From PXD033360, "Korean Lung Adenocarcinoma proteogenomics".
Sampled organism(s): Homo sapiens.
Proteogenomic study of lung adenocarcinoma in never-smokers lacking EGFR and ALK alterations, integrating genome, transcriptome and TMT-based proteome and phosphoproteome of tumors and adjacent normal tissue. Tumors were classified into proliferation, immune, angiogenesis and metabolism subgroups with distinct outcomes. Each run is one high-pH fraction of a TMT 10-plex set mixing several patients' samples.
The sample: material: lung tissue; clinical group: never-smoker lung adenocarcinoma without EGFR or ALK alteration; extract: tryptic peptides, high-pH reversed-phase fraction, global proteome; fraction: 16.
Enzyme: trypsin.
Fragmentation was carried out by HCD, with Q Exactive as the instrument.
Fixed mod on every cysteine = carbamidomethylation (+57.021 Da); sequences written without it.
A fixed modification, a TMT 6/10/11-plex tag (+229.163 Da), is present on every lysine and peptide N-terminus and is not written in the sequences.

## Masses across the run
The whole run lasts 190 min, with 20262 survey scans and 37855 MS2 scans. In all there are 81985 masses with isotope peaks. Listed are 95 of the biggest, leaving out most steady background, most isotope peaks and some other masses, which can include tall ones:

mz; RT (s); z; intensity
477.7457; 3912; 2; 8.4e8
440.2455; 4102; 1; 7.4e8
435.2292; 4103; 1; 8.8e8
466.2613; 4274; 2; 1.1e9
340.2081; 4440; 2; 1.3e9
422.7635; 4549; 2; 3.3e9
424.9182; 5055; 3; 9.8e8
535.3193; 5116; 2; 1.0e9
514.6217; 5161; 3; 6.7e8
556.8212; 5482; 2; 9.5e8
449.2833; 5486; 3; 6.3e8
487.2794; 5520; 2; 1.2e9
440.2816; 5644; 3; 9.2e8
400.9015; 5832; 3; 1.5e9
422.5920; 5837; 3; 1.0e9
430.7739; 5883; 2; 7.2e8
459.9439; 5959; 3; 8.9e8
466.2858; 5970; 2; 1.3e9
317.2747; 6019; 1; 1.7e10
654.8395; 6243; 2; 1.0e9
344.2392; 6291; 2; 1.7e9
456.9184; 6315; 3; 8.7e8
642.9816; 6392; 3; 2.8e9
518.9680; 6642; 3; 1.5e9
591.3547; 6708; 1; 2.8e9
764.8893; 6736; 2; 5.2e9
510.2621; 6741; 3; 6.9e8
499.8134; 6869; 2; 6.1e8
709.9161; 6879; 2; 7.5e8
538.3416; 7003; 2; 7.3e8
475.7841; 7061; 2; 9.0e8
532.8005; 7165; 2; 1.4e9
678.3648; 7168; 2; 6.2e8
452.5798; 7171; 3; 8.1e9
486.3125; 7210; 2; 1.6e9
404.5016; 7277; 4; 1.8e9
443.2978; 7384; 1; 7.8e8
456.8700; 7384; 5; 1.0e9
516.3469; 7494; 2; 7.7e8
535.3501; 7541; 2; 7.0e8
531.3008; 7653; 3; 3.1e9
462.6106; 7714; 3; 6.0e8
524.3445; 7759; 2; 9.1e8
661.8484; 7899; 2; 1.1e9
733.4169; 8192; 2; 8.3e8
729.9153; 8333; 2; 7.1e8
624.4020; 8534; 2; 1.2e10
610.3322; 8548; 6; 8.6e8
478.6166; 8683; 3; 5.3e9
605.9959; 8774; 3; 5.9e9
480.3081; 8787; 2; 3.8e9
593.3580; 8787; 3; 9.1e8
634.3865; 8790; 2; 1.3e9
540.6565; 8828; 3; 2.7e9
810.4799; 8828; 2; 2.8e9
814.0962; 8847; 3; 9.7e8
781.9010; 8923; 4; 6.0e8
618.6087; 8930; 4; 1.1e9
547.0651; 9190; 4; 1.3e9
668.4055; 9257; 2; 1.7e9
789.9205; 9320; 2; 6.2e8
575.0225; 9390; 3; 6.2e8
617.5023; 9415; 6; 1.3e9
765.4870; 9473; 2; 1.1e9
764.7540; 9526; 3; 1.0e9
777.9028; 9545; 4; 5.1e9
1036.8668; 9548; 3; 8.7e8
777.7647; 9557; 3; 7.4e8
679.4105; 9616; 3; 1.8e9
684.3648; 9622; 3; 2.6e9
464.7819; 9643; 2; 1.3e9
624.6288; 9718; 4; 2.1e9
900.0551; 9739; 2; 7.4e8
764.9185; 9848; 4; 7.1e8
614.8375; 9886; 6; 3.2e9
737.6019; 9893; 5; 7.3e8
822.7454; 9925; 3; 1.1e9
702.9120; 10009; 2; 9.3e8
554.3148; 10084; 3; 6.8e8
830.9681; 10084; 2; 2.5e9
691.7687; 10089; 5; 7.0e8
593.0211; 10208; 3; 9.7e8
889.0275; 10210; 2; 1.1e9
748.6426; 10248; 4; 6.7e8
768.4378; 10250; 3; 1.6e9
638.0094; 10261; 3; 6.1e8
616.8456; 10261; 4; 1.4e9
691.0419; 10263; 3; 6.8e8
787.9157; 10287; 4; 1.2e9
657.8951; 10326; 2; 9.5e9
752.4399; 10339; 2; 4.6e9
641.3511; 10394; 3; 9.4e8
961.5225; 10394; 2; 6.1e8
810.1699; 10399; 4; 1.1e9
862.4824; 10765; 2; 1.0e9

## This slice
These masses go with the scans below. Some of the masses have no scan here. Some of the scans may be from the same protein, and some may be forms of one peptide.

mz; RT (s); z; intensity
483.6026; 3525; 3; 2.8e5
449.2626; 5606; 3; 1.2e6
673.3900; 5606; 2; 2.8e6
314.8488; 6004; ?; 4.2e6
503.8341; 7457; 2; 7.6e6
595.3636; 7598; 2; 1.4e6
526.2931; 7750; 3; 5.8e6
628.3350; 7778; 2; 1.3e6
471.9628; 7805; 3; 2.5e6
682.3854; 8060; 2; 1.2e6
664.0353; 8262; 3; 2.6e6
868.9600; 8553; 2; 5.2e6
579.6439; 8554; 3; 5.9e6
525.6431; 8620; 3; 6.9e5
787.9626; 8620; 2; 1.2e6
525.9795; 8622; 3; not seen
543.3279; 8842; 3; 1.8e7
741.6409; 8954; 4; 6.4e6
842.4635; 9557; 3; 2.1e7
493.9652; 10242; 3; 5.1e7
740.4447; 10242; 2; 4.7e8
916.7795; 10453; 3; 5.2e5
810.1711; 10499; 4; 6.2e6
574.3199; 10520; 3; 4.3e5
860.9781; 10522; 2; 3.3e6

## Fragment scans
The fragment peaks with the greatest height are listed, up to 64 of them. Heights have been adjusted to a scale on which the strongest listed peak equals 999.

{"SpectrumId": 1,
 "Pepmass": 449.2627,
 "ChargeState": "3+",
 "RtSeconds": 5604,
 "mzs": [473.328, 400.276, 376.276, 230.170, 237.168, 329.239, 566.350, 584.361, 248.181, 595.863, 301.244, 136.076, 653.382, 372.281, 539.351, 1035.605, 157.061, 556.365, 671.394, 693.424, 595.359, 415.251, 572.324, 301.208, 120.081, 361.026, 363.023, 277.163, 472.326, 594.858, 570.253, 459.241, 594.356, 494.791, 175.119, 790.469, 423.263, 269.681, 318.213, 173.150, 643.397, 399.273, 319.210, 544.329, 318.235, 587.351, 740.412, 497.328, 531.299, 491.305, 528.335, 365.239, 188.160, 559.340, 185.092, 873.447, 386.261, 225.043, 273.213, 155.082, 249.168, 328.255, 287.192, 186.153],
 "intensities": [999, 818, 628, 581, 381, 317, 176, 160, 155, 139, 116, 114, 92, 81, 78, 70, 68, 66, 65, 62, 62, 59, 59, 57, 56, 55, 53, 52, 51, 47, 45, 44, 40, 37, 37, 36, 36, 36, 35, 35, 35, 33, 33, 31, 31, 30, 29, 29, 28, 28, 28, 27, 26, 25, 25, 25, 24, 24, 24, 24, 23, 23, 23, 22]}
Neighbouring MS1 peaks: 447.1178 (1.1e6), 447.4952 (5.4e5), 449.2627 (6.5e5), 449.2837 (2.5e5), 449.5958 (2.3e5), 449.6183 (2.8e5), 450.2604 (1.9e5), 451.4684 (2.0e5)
Top hit: VAPSSSDPK (near certain, 99%)
Protein: Cap-specific mRNA (nucleoside-2'-O-)-methyltransferase 1 (CMTR1, Q8N1G2)
Annotated peaks: internal-PS 185.092, intact tag 230.170, y2²⁺ 237.168, a1 301.244, b1 329.239, a2 372.281, y1 376.276, b2 400.276, y2 473.328, b3 497.328, a4 556.365, b4-H2O 566.350, b4 584.361, a5 643.397, b5-H2O 653.382, b5 671.394, b6-H2O 740.412, b7 873.447

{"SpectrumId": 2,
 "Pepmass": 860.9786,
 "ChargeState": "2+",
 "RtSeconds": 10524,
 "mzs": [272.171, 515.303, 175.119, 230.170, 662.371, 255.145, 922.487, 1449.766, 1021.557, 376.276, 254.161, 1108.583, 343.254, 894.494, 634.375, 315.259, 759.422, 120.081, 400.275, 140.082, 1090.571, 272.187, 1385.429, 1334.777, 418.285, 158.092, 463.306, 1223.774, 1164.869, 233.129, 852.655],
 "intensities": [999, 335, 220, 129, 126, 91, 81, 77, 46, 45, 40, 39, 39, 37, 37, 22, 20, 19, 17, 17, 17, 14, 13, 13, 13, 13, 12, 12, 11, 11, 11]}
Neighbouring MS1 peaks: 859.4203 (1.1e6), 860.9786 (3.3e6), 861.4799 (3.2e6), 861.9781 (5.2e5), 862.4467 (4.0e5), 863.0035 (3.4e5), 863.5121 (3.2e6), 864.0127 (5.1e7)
Top hit: LGDFPYVSILDPR (near certain, 99%)
Protein: UBX domain-containing protein 7 (UBXN7, O94888)
Annotated peaks: imm F 120.081, y1-NH3 158.092, y1 175.119, intact tag 230.170, y2-H2O 254.161, y2-NH3 255.145, y2 272.171, a1 315.259, b1 343.254, b2 400.275, b3 515.303, a4 634.375, b4 662.371, b5 759.422, a6 894.494, b6 922.487, b7 1021.557, b8-H2O 1090.571, b8 1108.583

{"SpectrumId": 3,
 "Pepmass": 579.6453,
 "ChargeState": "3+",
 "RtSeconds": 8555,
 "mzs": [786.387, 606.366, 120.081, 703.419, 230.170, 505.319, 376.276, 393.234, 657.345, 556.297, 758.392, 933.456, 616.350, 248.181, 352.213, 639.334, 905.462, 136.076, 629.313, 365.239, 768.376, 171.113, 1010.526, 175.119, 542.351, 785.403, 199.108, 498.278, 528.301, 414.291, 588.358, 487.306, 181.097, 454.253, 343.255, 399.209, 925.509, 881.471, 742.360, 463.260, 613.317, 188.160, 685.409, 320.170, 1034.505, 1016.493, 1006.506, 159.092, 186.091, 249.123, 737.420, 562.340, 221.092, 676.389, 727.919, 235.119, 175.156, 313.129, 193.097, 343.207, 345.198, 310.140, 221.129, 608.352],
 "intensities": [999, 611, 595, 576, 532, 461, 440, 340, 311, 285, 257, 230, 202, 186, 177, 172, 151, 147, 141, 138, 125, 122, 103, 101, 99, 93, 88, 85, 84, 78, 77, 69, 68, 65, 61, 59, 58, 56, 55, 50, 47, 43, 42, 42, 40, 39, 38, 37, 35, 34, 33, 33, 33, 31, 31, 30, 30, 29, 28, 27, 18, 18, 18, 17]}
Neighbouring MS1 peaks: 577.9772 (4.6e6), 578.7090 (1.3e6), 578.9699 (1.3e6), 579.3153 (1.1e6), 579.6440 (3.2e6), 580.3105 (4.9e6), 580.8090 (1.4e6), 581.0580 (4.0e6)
Top hit: YYTEFTPTEK (near certain, 99%)
Protein: Beta-2-microglobulin (B2M, P61769)
Annotated peaks: imm F 120.081, imm Y 136.076, internal-TP-CO 171.113, internal-TP-H2O 181.097, internal-TP 199.108, internal-FT-CO 221.129, intact tag 230.170, internal-FT 249.123, y4-H2O²⁺ 343.207, y4²⁺ 352.213, a1 365.239, y1 376.276, b1 393.234, y2-H2O 487.306, y2 505.319, a2 528.301, b2 556.297, y3-H2O 588.358, y3 606.366, b3-H2O 639.334, b3 657.345, y4-H2O 685.409, y4 703.419, a4 758.392, b4-H2O 768.376, b4 786.387, a5 905.462, b5 933.456, a6 1006.506, b6-H2O 1016.493, b6 1034.505

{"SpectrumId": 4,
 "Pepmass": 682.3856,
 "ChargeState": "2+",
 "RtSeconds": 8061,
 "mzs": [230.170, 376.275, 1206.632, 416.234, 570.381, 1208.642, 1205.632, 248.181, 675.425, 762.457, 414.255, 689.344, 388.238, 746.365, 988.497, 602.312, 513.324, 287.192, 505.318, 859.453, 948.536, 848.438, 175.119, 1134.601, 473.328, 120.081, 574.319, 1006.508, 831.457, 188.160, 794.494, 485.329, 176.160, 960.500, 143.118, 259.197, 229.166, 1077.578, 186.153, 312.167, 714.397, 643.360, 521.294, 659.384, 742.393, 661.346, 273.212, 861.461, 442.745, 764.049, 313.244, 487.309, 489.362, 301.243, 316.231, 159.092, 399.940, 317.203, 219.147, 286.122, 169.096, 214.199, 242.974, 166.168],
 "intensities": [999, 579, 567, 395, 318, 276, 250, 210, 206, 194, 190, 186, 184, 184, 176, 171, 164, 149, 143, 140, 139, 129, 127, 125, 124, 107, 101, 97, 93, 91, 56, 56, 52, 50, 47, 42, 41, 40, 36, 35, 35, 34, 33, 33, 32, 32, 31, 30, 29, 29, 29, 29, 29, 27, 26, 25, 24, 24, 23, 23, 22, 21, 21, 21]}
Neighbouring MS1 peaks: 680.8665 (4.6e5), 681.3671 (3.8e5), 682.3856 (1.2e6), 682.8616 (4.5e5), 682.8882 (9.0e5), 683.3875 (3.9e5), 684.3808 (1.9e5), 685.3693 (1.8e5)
Top hit: GEWSGLEK (near certain, 99%)
Protein: Ubiquitin carboxyl-terminal hydrolase 24 (USP24, Q9UPU5)
Annotated peaks: imm W 159.092, intact tag 230.170, a1 259.197, b1 287.192, y1 376.275, a2 388.238, b2 416.234, y2-H2O 487.309, y2 505.318, a3 574.319, b3 602.312, y4 675.425, b4 689.344, b5 746.365, y5 762.457, a6 831.457, b6 859.453, y6 948.536, a7 960.500, b7 988.497, y7 1077.578

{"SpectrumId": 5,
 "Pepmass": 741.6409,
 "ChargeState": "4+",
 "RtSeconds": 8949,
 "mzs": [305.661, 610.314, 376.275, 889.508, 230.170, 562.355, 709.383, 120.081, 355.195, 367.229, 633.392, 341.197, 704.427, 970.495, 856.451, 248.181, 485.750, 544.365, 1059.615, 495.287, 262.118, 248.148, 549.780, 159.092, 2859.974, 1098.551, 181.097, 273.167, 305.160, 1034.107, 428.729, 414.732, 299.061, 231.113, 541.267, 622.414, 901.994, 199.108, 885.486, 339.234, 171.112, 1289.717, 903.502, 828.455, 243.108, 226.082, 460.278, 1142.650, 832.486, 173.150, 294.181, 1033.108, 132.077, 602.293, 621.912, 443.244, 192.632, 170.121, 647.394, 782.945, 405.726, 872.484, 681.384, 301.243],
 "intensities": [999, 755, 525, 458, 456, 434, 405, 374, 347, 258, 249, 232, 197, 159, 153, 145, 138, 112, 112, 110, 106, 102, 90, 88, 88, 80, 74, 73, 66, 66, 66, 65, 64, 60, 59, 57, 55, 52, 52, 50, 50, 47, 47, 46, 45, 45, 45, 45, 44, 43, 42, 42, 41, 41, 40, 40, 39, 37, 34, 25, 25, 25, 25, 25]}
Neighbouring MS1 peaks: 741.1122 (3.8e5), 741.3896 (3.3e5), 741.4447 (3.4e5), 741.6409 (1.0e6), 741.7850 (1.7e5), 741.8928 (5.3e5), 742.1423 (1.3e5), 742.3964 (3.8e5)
Top hit: HQDVFNQPTLNSFM(ox)GLGQAAWK (very likely, 90%)
Protein: Fumarylacetoacetase (FAH, P16930)
Annotated peaks: imm F 120.081, imm W 159.092, internal-GL 171.112, internal-PT-H2O 181.097, internal-PT 199.108, intact tag 230.170, internal-NQ 243.108, b2²⁺ 248.148, internal-FN 262.118, y2-NH3²⁺ 273.167, b3²⁺ 305.661, a1 339.234, b4²⁺ 355.195, b1 367.229, y1 376.275, b5²⁺ 428.729, b6²⁺ 485.750, b2 495.287, b7-NH3²⁺ 541.267, b7²⁺ 549.780, y2 562.355, b3 610.314, y3 633.392, a4 681.384, y4 704.427, b4 709.383, a5 828.455, y5 832.486, b5 856.451, y6-NH3 872.484, y6 889.508, b6 970.495, y8 1059.615, b7 1098.551, y9-CH4SO 1142.650, y10-CH4SO 1289.717

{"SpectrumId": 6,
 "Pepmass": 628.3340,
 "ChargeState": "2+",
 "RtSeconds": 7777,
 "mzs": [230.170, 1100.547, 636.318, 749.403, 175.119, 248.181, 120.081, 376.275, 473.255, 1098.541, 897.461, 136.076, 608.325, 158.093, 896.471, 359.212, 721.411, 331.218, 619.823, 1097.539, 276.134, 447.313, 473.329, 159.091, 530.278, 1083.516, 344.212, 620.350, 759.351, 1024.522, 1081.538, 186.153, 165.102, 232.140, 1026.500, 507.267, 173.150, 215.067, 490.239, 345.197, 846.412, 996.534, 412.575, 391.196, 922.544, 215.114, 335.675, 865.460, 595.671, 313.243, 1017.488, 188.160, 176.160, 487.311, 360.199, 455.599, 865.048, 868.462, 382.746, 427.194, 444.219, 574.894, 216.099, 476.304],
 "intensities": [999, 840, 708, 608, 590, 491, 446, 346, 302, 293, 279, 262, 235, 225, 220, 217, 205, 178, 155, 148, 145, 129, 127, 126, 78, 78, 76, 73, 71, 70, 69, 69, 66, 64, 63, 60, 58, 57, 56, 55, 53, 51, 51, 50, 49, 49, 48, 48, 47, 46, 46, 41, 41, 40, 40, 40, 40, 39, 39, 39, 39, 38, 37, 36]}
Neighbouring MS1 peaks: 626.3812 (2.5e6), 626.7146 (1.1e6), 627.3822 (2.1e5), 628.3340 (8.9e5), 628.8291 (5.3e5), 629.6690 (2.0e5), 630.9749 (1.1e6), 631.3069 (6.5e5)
Top hit: ENYLFQGR (near certain, 99%)
Protein: HLA class II histocompatibility antigen, DP beta 1 chain (HLA-DPB1, P04440)
Annotated peaks: imm F 120.081, imm Y 136.076, y1-NH3 158.093, y1 175.119, y2-NH3 215.114, intact tag 230.170, y2 232.140, internal-FQ 276.134, a1 331.218, b1 359.212, y3 360.199, internal-NYL 391.196, b2 473.255, y4-NH3 490.239, y4 507.267, a3 608.325, precursor-NH3²⁺ 619.823, y5 620.350, b3 636.318, a4 721.411, b4 749.403, b5 896.471, y7 897.461, a6 996.534, b6 1024.522

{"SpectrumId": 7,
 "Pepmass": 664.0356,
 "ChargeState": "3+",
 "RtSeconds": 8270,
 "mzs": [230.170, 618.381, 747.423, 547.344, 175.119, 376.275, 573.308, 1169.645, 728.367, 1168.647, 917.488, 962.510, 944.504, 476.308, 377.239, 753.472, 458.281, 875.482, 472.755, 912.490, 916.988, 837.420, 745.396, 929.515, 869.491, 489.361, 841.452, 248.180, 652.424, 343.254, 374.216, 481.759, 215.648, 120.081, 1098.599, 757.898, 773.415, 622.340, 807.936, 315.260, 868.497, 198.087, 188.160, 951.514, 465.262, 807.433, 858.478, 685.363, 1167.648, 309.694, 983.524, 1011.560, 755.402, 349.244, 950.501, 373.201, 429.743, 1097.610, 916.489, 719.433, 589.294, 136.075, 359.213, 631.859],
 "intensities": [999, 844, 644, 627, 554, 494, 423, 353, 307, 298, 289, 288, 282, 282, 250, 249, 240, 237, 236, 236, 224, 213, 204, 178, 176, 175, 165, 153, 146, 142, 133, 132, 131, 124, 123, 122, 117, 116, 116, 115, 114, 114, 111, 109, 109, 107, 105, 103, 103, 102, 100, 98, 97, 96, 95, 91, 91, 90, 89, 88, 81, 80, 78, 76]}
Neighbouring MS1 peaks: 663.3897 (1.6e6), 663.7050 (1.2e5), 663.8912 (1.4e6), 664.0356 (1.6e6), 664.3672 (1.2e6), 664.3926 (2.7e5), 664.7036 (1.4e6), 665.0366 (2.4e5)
Top hit: FVAAEQSVALGEEVRR (near certain, 99%)
Protein: Heat shock 70 kDa protein 12B (HSPA12B, Q96MM6)
Annotated peaks: imm F 120.081, y1 175.119, y3²⁺ 215.648, intact tag 230.170, a1 349.244, y6²⁺ 373.201, b1 377.239, y7²⁺ 429.743, y8²⁺ 465.262, b2 476.308, b3 547.344, b4 618.381, y11²⁺ 622.340, a5 719.433, y6-NH3 728.367, y6 745.396, b5 747.423, y14²⁺ 757.898, y15²⁺ 807.433, y15²⁺ isotope 807.936, y7-NH3 841.452, y7 858.478, b6 875.482, y8-NH3 912.490, y8 929.515, b7-H2O 944.504, b7 962.510, y9-NH3 1011.560, y10-H2O 1097.610, y10-NH3 1098.599
Likely interfering peptide: LDDTYIK (2+, m/z 663.39): y1 376.275, b2 458.281, y2 489.361, b3 573.308, y3 652.424, y4 753.472, b5 837.420, y5 868.497, b6 950.501, y6 983.524

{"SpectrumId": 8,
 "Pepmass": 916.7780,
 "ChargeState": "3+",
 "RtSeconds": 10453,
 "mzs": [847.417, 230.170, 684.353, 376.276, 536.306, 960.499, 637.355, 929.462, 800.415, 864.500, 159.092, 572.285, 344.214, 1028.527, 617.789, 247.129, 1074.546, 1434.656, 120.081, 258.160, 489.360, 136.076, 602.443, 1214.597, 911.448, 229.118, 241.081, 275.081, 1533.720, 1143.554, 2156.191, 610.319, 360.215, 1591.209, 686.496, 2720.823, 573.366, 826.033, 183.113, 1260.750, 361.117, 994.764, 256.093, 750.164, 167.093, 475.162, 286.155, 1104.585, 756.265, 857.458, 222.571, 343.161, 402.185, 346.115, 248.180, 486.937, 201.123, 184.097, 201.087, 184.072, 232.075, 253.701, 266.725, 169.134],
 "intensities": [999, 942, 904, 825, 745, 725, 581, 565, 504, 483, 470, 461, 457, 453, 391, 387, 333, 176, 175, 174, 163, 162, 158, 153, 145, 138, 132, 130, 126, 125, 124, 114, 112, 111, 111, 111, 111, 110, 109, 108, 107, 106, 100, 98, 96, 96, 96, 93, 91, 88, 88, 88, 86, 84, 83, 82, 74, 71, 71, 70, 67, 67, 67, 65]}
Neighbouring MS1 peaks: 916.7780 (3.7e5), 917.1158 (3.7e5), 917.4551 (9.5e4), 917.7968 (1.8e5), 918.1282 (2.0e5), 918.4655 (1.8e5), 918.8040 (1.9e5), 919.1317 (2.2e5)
Top hit: NPQDYINCAEVWVEYTCK at M+1 (near certain, 99%)
Protein: VPS35 endosomal protein-sorting factor-like (VPS35L, Q7Z3J2)
Annotated peaks: imm Y 136.076, imm W 159.092, internal-AE 201.087, internal-EV-CO 201.123, internal-EV 229.118, intact tag 230.170, internal-CA 232.075, internal-VW-CO 258.160, internal-NC 275.081, internal-VW 286.155, b1 344.214, internal-NCA 346.115, internal-CAE 361.117, y1 376.276, internal-NCAE 475.162, y2 536.306, y3 637.355, b4 684.353, y4 800.415, b5 847.417, y5-H2O 911.448, y5 929.462, b6 960.499, y6 1028.527, b7 1074.546, y7 1214.597, b10 1434.656, b11 1533.720

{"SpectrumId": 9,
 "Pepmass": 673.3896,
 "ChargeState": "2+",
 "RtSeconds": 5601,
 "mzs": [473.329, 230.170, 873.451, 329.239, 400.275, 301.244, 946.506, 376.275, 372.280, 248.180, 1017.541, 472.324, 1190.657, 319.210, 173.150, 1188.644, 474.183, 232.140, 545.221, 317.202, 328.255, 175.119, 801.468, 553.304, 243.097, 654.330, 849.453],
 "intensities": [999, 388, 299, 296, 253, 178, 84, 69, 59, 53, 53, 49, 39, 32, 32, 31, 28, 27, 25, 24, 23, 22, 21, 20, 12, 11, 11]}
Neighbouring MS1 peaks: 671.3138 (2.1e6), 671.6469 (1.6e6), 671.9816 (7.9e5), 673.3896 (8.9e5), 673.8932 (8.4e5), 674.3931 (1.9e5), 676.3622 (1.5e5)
Same neutral mass as scan 1, in a different charge state and at about the same time. The peaks in common include scan 1's b1, b2, b7, y1 and y2.
Top hit: VAPSSSDPK (near certain, 99%)
Protein: Cap-specific mRNA (nucleoside-2'-O-)-methyltransferase 1 (CMTR1, Q8N1G2)
Annotated peaks: intact tag 230.170, a1 301.244, b1 329.239, a2 372.280, y1 376.275, b2 400.275, y2 473.329, internal-PSSSD 474.183, y6 849.453, b7 873.451, y7 946.506, y8 1017.541

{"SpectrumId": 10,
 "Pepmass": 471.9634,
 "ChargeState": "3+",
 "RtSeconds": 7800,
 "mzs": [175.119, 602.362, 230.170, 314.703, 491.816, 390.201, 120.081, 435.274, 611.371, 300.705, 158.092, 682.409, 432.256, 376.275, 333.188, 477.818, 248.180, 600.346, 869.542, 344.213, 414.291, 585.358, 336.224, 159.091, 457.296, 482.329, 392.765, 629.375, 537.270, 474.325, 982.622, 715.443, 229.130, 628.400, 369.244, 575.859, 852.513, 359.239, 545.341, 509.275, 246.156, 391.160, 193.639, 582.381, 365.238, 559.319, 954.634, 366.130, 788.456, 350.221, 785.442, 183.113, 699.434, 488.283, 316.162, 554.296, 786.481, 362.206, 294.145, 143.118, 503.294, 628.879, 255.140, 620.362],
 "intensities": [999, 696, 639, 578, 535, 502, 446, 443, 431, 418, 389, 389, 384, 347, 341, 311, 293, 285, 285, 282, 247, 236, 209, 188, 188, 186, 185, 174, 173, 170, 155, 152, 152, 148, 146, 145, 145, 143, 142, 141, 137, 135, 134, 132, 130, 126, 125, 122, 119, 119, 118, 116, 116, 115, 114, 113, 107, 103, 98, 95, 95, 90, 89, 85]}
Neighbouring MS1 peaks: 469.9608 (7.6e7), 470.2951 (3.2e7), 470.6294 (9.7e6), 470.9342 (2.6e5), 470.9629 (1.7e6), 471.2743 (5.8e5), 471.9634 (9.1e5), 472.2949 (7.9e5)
Top hit: RLEALGLVSAR (near certain, 99%)
Protein: Ras GTPase-activating-like protein IQGAP3 (IQGAP3, Q86VI3)
Annotated peaks: y1-NH3 158.092, y1 175.119, b1²⁺ 193.639, y2-NH3 229.130, intact tag 230.170, y2 246.156, b3²⁺ 314.703, y3-NH3 316.162, y3 333.188, b4²⁺ 350.221, y4 432.256, b6²⁺ 435.274, b2-NH3 482.329, b7²⁺ 491.816, y5 545.341, b9-H2O²⁺ 575.859, y6 602.362, b3-NH3 611.371, b3 628.400, b4-NH3 682.409, b4 699.434, y7 715.443, y8 786.481, b6-NH3 852.513, b6 869.542, a7 954.634, b7 982.622

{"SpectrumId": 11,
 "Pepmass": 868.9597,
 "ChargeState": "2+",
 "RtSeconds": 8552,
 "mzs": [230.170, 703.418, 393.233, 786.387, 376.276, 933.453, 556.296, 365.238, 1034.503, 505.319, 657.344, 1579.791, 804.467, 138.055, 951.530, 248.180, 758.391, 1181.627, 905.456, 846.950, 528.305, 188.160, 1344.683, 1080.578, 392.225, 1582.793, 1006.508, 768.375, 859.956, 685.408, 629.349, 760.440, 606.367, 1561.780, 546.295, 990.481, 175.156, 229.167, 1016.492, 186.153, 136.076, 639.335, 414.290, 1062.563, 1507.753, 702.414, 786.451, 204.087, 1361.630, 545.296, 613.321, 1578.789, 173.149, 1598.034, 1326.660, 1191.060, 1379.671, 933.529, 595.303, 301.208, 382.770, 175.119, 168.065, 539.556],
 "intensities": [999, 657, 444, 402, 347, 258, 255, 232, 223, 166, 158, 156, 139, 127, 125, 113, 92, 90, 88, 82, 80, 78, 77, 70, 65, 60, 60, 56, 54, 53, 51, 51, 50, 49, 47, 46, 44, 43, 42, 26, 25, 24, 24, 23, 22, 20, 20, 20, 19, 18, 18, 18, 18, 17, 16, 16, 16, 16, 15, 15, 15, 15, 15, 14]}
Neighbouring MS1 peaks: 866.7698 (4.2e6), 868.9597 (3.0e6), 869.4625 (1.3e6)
Same neutral mass as scan 3, at another charge and at about the same time. Shared peaks include that scan's b3, b4, b5, b6, y1, y2, y3 and y4.
Top hit: YYTEFTPTEK (near certain, 99%)
Protein: Beta-2-microglobulin (B2M, P61769)
Annotated peaks: imm Y 136.076, intact tag 230.170, a1 365.238, y1 376.276, b1 393.233, y2 505.319, a2 528.305, b2 556.296, y3 606.367, a3 629.349, b3-H2O 639.335, b3 657.344, y4-H2O 685.408, y4 703.418, a4 758.391, b4-H2O 768.375, b4 786.387, y5-H2O 786.451, y5 804.467, precursor-H2O²⁺ 859.956, a5 905.456, b5 933.453, y6-H2O 933.529, y6 951.530, a6 1006.508, b6-H2O 1016.492, b6 1034.503, y7-H2O 1062.563, y7 1080.578, y8 1181.627, y9 1344.683

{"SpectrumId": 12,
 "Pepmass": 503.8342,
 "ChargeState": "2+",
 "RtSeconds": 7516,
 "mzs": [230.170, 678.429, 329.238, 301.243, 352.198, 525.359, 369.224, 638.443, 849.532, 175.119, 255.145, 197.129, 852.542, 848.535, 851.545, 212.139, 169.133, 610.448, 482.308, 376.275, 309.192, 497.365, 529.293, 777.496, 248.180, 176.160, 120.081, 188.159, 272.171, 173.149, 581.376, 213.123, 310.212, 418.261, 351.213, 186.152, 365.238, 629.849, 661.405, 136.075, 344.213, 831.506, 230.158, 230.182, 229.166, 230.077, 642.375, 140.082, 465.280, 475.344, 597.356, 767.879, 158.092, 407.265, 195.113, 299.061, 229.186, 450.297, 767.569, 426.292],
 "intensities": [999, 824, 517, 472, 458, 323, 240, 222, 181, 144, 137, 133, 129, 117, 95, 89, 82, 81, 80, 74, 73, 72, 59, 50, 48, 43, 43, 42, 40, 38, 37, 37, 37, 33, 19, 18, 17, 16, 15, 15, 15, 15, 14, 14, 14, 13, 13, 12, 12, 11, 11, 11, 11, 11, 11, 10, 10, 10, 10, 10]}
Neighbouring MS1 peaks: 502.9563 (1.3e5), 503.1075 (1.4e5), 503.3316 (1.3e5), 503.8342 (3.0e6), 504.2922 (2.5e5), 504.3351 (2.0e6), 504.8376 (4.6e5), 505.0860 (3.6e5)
Top hit: VPVIPPR (near certain, 99%)
Protein: Prolargin (PRELP, P51888)
Annotated peaks: y1-NH3 158.092, internal-PV-CO 169.133, y1 175.119, internal-PP 195.113, internal-PV 197.129, intact tag 230.170, y2-NH3 255.145, y2 272.171, a1 301.243, internal-PVI 310.212, b1 329.238, y3-H2O 351.213, y3-NH3 352.198, y3 369.224, internal-PVIP 407.265, b2 426.292, y4-NH3 465.280, y4 482.308, a3 497.365, b3 525.359, y5 581.376, a4 610.448, b4 638.443, y6-NH3 661.405, y6 678.429

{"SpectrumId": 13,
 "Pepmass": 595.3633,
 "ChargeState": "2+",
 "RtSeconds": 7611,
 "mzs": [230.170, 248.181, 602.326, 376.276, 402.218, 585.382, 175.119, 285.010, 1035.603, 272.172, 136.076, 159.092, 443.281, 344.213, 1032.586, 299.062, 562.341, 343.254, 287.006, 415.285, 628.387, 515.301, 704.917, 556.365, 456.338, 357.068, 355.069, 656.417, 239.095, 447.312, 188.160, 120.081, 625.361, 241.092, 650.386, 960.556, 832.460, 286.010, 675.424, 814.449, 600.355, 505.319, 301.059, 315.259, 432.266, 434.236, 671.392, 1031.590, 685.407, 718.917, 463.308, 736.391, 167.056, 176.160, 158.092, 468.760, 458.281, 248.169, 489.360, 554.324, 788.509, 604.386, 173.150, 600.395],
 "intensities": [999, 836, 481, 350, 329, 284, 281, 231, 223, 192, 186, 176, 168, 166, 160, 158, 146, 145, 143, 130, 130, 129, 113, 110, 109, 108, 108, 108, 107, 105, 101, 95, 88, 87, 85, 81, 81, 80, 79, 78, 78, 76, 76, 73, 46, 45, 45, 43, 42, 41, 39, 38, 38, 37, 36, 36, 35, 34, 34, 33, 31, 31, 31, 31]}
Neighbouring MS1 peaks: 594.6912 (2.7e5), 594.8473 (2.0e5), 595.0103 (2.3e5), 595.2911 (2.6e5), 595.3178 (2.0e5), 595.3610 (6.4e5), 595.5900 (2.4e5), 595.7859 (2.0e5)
Top hit: GDILGEK (near certain, 98%)
Protein: E3 ubiquitin-protein ligase listerin (LTN1, O94822)
Annotated peaks: intact tag 230.170, y1 376.276, b2 402.218, y2 505.319, b3 515.301, y3 562.341, a4 600.395, b4 628.387, y4 675.424, b5 685.407, y5 788.509, b6 814.449

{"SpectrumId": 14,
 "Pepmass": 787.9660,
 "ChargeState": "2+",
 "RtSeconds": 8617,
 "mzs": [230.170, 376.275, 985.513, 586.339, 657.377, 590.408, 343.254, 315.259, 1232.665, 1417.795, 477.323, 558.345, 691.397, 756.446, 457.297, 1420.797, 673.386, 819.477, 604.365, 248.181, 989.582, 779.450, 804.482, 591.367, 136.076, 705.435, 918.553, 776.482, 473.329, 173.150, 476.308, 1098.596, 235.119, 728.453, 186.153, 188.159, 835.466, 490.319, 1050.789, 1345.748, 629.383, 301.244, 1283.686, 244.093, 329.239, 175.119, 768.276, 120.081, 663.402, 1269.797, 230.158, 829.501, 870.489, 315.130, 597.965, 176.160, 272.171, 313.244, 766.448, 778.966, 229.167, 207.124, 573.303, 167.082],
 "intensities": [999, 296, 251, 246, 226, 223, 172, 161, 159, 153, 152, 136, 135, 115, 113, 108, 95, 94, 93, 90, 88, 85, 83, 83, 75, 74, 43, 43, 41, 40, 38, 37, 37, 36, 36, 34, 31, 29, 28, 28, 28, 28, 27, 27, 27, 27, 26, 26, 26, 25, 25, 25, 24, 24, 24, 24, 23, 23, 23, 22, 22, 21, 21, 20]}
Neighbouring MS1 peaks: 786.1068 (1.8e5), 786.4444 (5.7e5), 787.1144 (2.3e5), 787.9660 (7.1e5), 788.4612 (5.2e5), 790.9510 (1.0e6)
Top hit: INEAVNDLTK (very likely, 90%)
Protein: Tetratricopeptide repeat protein 13 (TTC13, Q8NBP0)
Annotated peaks: intact tag 230.170, internal-NE 244.093, internal-NEA 315.130, a1 315.259, b1 343.254, y1 376.275, b2 457.297, y2 477.323, a3 558.345, b3 586.339, y3 590.408, a4 629.383, b4 657.377, y4 705.435, a5 728.453, b5 756.446, precursor-NH3²⁺ 779.450, y5 819.477, b6 870.489, y6 918.553, b7 985.513, y7 989.582, b8 1098.596, y9 1232.665

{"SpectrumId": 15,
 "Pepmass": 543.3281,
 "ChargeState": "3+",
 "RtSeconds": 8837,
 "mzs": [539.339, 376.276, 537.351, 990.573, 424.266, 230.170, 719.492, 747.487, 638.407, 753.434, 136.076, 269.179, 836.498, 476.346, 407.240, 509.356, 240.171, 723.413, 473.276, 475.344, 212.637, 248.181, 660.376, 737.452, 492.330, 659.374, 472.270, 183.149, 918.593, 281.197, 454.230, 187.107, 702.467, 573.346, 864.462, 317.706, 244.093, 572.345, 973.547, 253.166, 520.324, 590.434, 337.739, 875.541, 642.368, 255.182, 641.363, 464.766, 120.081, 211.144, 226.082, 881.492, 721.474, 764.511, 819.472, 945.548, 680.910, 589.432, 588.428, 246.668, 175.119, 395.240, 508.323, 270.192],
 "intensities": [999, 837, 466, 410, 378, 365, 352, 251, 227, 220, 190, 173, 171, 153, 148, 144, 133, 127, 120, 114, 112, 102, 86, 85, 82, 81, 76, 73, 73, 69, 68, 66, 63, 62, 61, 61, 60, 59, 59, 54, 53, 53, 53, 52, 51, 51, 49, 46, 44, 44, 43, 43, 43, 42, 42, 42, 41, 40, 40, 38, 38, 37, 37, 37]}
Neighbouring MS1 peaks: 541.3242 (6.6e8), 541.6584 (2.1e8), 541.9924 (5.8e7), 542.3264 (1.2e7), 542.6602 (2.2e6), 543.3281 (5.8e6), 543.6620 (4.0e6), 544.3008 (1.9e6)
Top hit: no confident match

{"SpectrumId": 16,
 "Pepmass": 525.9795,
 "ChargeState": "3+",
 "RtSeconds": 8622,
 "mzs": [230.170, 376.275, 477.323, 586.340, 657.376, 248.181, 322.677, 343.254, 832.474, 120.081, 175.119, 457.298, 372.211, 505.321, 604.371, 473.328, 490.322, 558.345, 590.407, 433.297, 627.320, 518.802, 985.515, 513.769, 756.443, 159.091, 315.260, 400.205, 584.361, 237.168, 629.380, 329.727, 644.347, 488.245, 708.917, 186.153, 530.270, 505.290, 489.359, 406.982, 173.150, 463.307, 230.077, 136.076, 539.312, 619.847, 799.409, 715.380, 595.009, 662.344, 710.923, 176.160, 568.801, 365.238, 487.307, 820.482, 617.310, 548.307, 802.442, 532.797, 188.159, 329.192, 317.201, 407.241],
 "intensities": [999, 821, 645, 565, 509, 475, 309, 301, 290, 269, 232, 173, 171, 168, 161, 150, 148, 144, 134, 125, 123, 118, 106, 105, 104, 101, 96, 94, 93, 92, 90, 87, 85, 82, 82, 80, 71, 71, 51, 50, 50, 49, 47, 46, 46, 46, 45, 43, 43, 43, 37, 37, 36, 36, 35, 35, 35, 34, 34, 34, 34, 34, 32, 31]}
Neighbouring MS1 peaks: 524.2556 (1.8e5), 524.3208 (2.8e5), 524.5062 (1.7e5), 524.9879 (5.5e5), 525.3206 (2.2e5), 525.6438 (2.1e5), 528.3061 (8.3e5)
Top hit: INEAVNDLTK at M+1 (near certain, 99%)
Protein: Tetratricopeptide repeat protein 13 (TTC13, Q8NBP0)
Annotated peaks: intact tag 230.170, a1 315.260, b1 343.254, y1 376.275, b2 457.298, y2 477.323, a3 558.345, b3 586.340, y3 590.407, a4 629.380, b4 657.376, b5 756.443, b7 985.515

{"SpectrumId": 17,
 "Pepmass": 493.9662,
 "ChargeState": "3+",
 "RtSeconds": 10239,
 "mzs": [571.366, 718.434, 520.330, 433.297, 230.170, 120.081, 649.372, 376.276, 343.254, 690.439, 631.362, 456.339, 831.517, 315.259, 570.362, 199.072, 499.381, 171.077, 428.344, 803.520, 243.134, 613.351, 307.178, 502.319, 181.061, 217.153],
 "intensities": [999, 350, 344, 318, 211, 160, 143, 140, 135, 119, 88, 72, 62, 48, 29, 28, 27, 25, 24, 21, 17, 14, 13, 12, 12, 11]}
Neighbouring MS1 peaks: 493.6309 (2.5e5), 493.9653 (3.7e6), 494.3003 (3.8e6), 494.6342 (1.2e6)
Top hit: LIDFLESGK (near certain, 99%)
Protein: Probable ATP-dependent RNA helicase DDX17 (DDX17, Q92841)
Annotated peaks: imm F 120.081, y2²⁺ 217.153, intact tag 230.170, internal-LE 243.134, a1 315.259, b1 343.254, y1 376.276, a2 428.344, y2 433.297, b2 456.339, y3-H2O 502.319, y3 520.330, b3 571.366, y4-H2O 631.362, y4 649.372, a4 690.439, b4 718.434, a5 803.520, b5 831.517

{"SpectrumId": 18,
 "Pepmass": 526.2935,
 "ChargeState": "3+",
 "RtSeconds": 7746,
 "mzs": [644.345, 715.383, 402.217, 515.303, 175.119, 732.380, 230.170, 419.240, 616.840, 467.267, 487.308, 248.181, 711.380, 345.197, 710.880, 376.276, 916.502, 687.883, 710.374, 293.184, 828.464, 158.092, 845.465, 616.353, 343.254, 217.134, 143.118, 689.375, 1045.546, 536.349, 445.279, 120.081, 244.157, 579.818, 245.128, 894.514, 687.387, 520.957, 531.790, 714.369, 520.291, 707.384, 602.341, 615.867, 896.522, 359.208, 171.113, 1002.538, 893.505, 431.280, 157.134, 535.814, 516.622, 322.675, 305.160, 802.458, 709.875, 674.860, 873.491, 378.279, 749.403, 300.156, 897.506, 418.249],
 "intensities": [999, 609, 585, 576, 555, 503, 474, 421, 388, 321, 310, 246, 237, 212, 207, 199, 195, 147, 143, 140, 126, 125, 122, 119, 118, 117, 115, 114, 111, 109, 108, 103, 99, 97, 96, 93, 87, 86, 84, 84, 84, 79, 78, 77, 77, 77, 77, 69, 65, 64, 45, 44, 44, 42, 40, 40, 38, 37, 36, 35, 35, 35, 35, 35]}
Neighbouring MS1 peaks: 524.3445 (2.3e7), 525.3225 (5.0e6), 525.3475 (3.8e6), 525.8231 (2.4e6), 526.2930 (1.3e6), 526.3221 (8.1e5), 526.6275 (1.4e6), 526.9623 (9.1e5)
Top hit: DGIEALSSRPFR (near certain, 99%)
Protein: Ubiquitin carboxyl-terminal hydrolase 24 (USP24, Q9UPU5)
Annotated peaks: imm F 120.081, internal-GI-CO 143.118, y1-NH3 158.092, internal-GI 171.113, y1 175.119, internal-PF-CO 217.134, intact tag 230.170, internal-PF 245.128, internal-GIE 300.156, y2-NH3 305.160, b1 345.197, b2 402.217, y3 419.240, y8²⁺ 467.267, a3 487.308, b3 515.303, precursor-H2O³⁺ 520.291, y9²⁺ 531.790, b9²⁺ 579.818, a4 616.353, y11²⁺ 616.840, b4 644.345, a5 687.387, b5 715.383, y6-NH3 732.380, y6 749.403, b6 828.464, y7-NH3 845.465, y8-NH3 916.502, b8 1002.538, y9-NH3 1045.546

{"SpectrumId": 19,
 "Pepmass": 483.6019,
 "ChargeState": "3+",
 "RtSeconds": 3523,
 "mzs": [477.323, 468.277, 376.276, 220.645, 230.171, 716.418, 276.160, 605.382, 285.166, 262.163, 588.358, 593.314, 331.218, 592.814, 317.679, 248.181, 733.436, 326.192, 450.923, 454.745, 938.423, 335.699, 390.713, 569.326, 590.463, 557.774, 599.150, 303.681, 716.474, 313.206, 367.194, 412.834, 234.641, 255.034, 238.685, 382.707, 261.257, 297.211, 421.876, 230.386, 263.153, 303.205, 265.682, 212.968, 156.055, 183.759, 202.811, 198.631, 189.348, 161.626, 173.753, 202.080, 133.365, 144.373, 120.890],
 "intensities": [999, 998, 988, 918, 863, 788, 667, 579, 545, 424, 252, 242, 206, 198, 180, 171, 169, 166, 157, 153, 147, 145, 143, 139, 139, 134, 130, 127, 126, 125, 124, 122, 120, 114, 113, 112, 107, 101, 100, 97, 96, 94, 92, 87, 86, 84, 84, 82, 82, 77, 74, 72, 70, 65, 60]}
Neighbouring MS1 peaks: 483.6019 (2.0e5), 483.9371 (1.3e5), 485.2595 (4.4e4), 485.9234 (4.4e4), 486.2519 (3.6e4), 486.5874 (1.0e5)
Top hit: THTM(ox)QQTK (near certain, 99%)
Protein: Oxidation resistance protein 1 (OXR1, Q8N573)
Annotated peaks: intact tag 230.171, b2²⁺ 234.641, b3-H2O²⁺ 276.160, b3²⁺ 285.166, b1 331.218, y1 376.276, b2 468.277, y2 477.323, b3 569.326, y3-NH3 588.358, y3 605.382, y4-NH3 716.418, y4 733.436

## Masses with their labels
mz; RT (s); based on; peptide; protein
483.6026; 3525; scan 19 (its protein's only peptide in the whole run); THTM(ox)QQTK; OXR1 (rests on one peptide)
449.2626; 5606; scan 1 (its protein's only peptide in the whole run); VAPSSSDPK; CMTR1 (rests on one peptide)
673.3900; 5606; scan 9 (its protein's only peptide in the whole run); VAPSSSDPK; CMTR1 (rests on one peptide)
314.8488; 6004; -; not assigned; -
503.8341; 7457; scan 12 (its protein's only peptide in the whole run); VPVIPPR; PRELP (rests on one peptide)
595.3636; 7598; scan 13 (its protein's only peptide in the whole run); GDILGEK; LTN1 (rests on one peptide)
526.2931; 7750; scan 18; DGIEALSSRPFR; USP24
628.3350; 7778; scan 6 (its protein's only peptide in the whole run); ENYLFQGR; HLA-DPB1 (rests on one peptide)
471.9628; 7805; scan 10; RLEALGLVSAR; IQGAP3
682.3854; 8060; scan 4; GEWSGLEK; USP24
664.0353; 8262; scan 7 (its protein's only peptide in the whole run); FVAAEQSVALGEEVRR; HSPA12B (rests on one peptide)
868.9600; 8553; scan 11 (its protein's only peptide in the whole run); YYTEFTPTEK; B2M (rests on one peptide)
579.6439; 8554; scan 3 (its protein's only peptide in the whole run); YYTEFTPTEK; B2M (rests on one peptide)
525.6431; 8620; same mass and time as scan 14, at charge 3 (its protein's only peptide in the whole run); INEAVNDLTK; TTC13 (rests on one peptide)
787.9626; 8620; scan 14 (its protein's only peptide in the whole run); INEAVNDLTK; TTC13 (rests on one peptide)
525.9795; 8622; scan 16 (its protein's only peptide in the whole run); INEAVNDLTK at M+1; TTC13 (rests on one peptide)
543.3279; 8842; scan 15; not assigned; -
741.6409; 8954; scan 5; HQDVFNQPTLNSFM(ox)GLGQAAWK; FAH
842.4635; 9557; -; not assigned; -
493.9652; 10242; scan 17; LIDFLESGK; DDX17
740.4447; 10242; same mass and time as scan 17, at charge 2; LIDFLESGK; DDX17
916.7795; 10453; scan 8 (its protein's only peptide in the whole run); NPQDYINCAEVWVEYTCK at M+1; VPS35L (rests on one peptide)
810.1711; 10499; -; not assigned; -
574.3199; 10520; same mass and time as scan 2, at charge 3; LGDFPYVSILDPR; UBXN7
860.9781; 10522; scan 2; LGDFPYVSILDPR; UBXN7

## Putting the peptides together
- Scans 4 and 18: 2 peptides of Ubiquitin carboxyl-terminal hydrolase 24 (USP24, Q9UPU5). These scans cover residues 606-613 and 1263-1274 of its 2620 residues.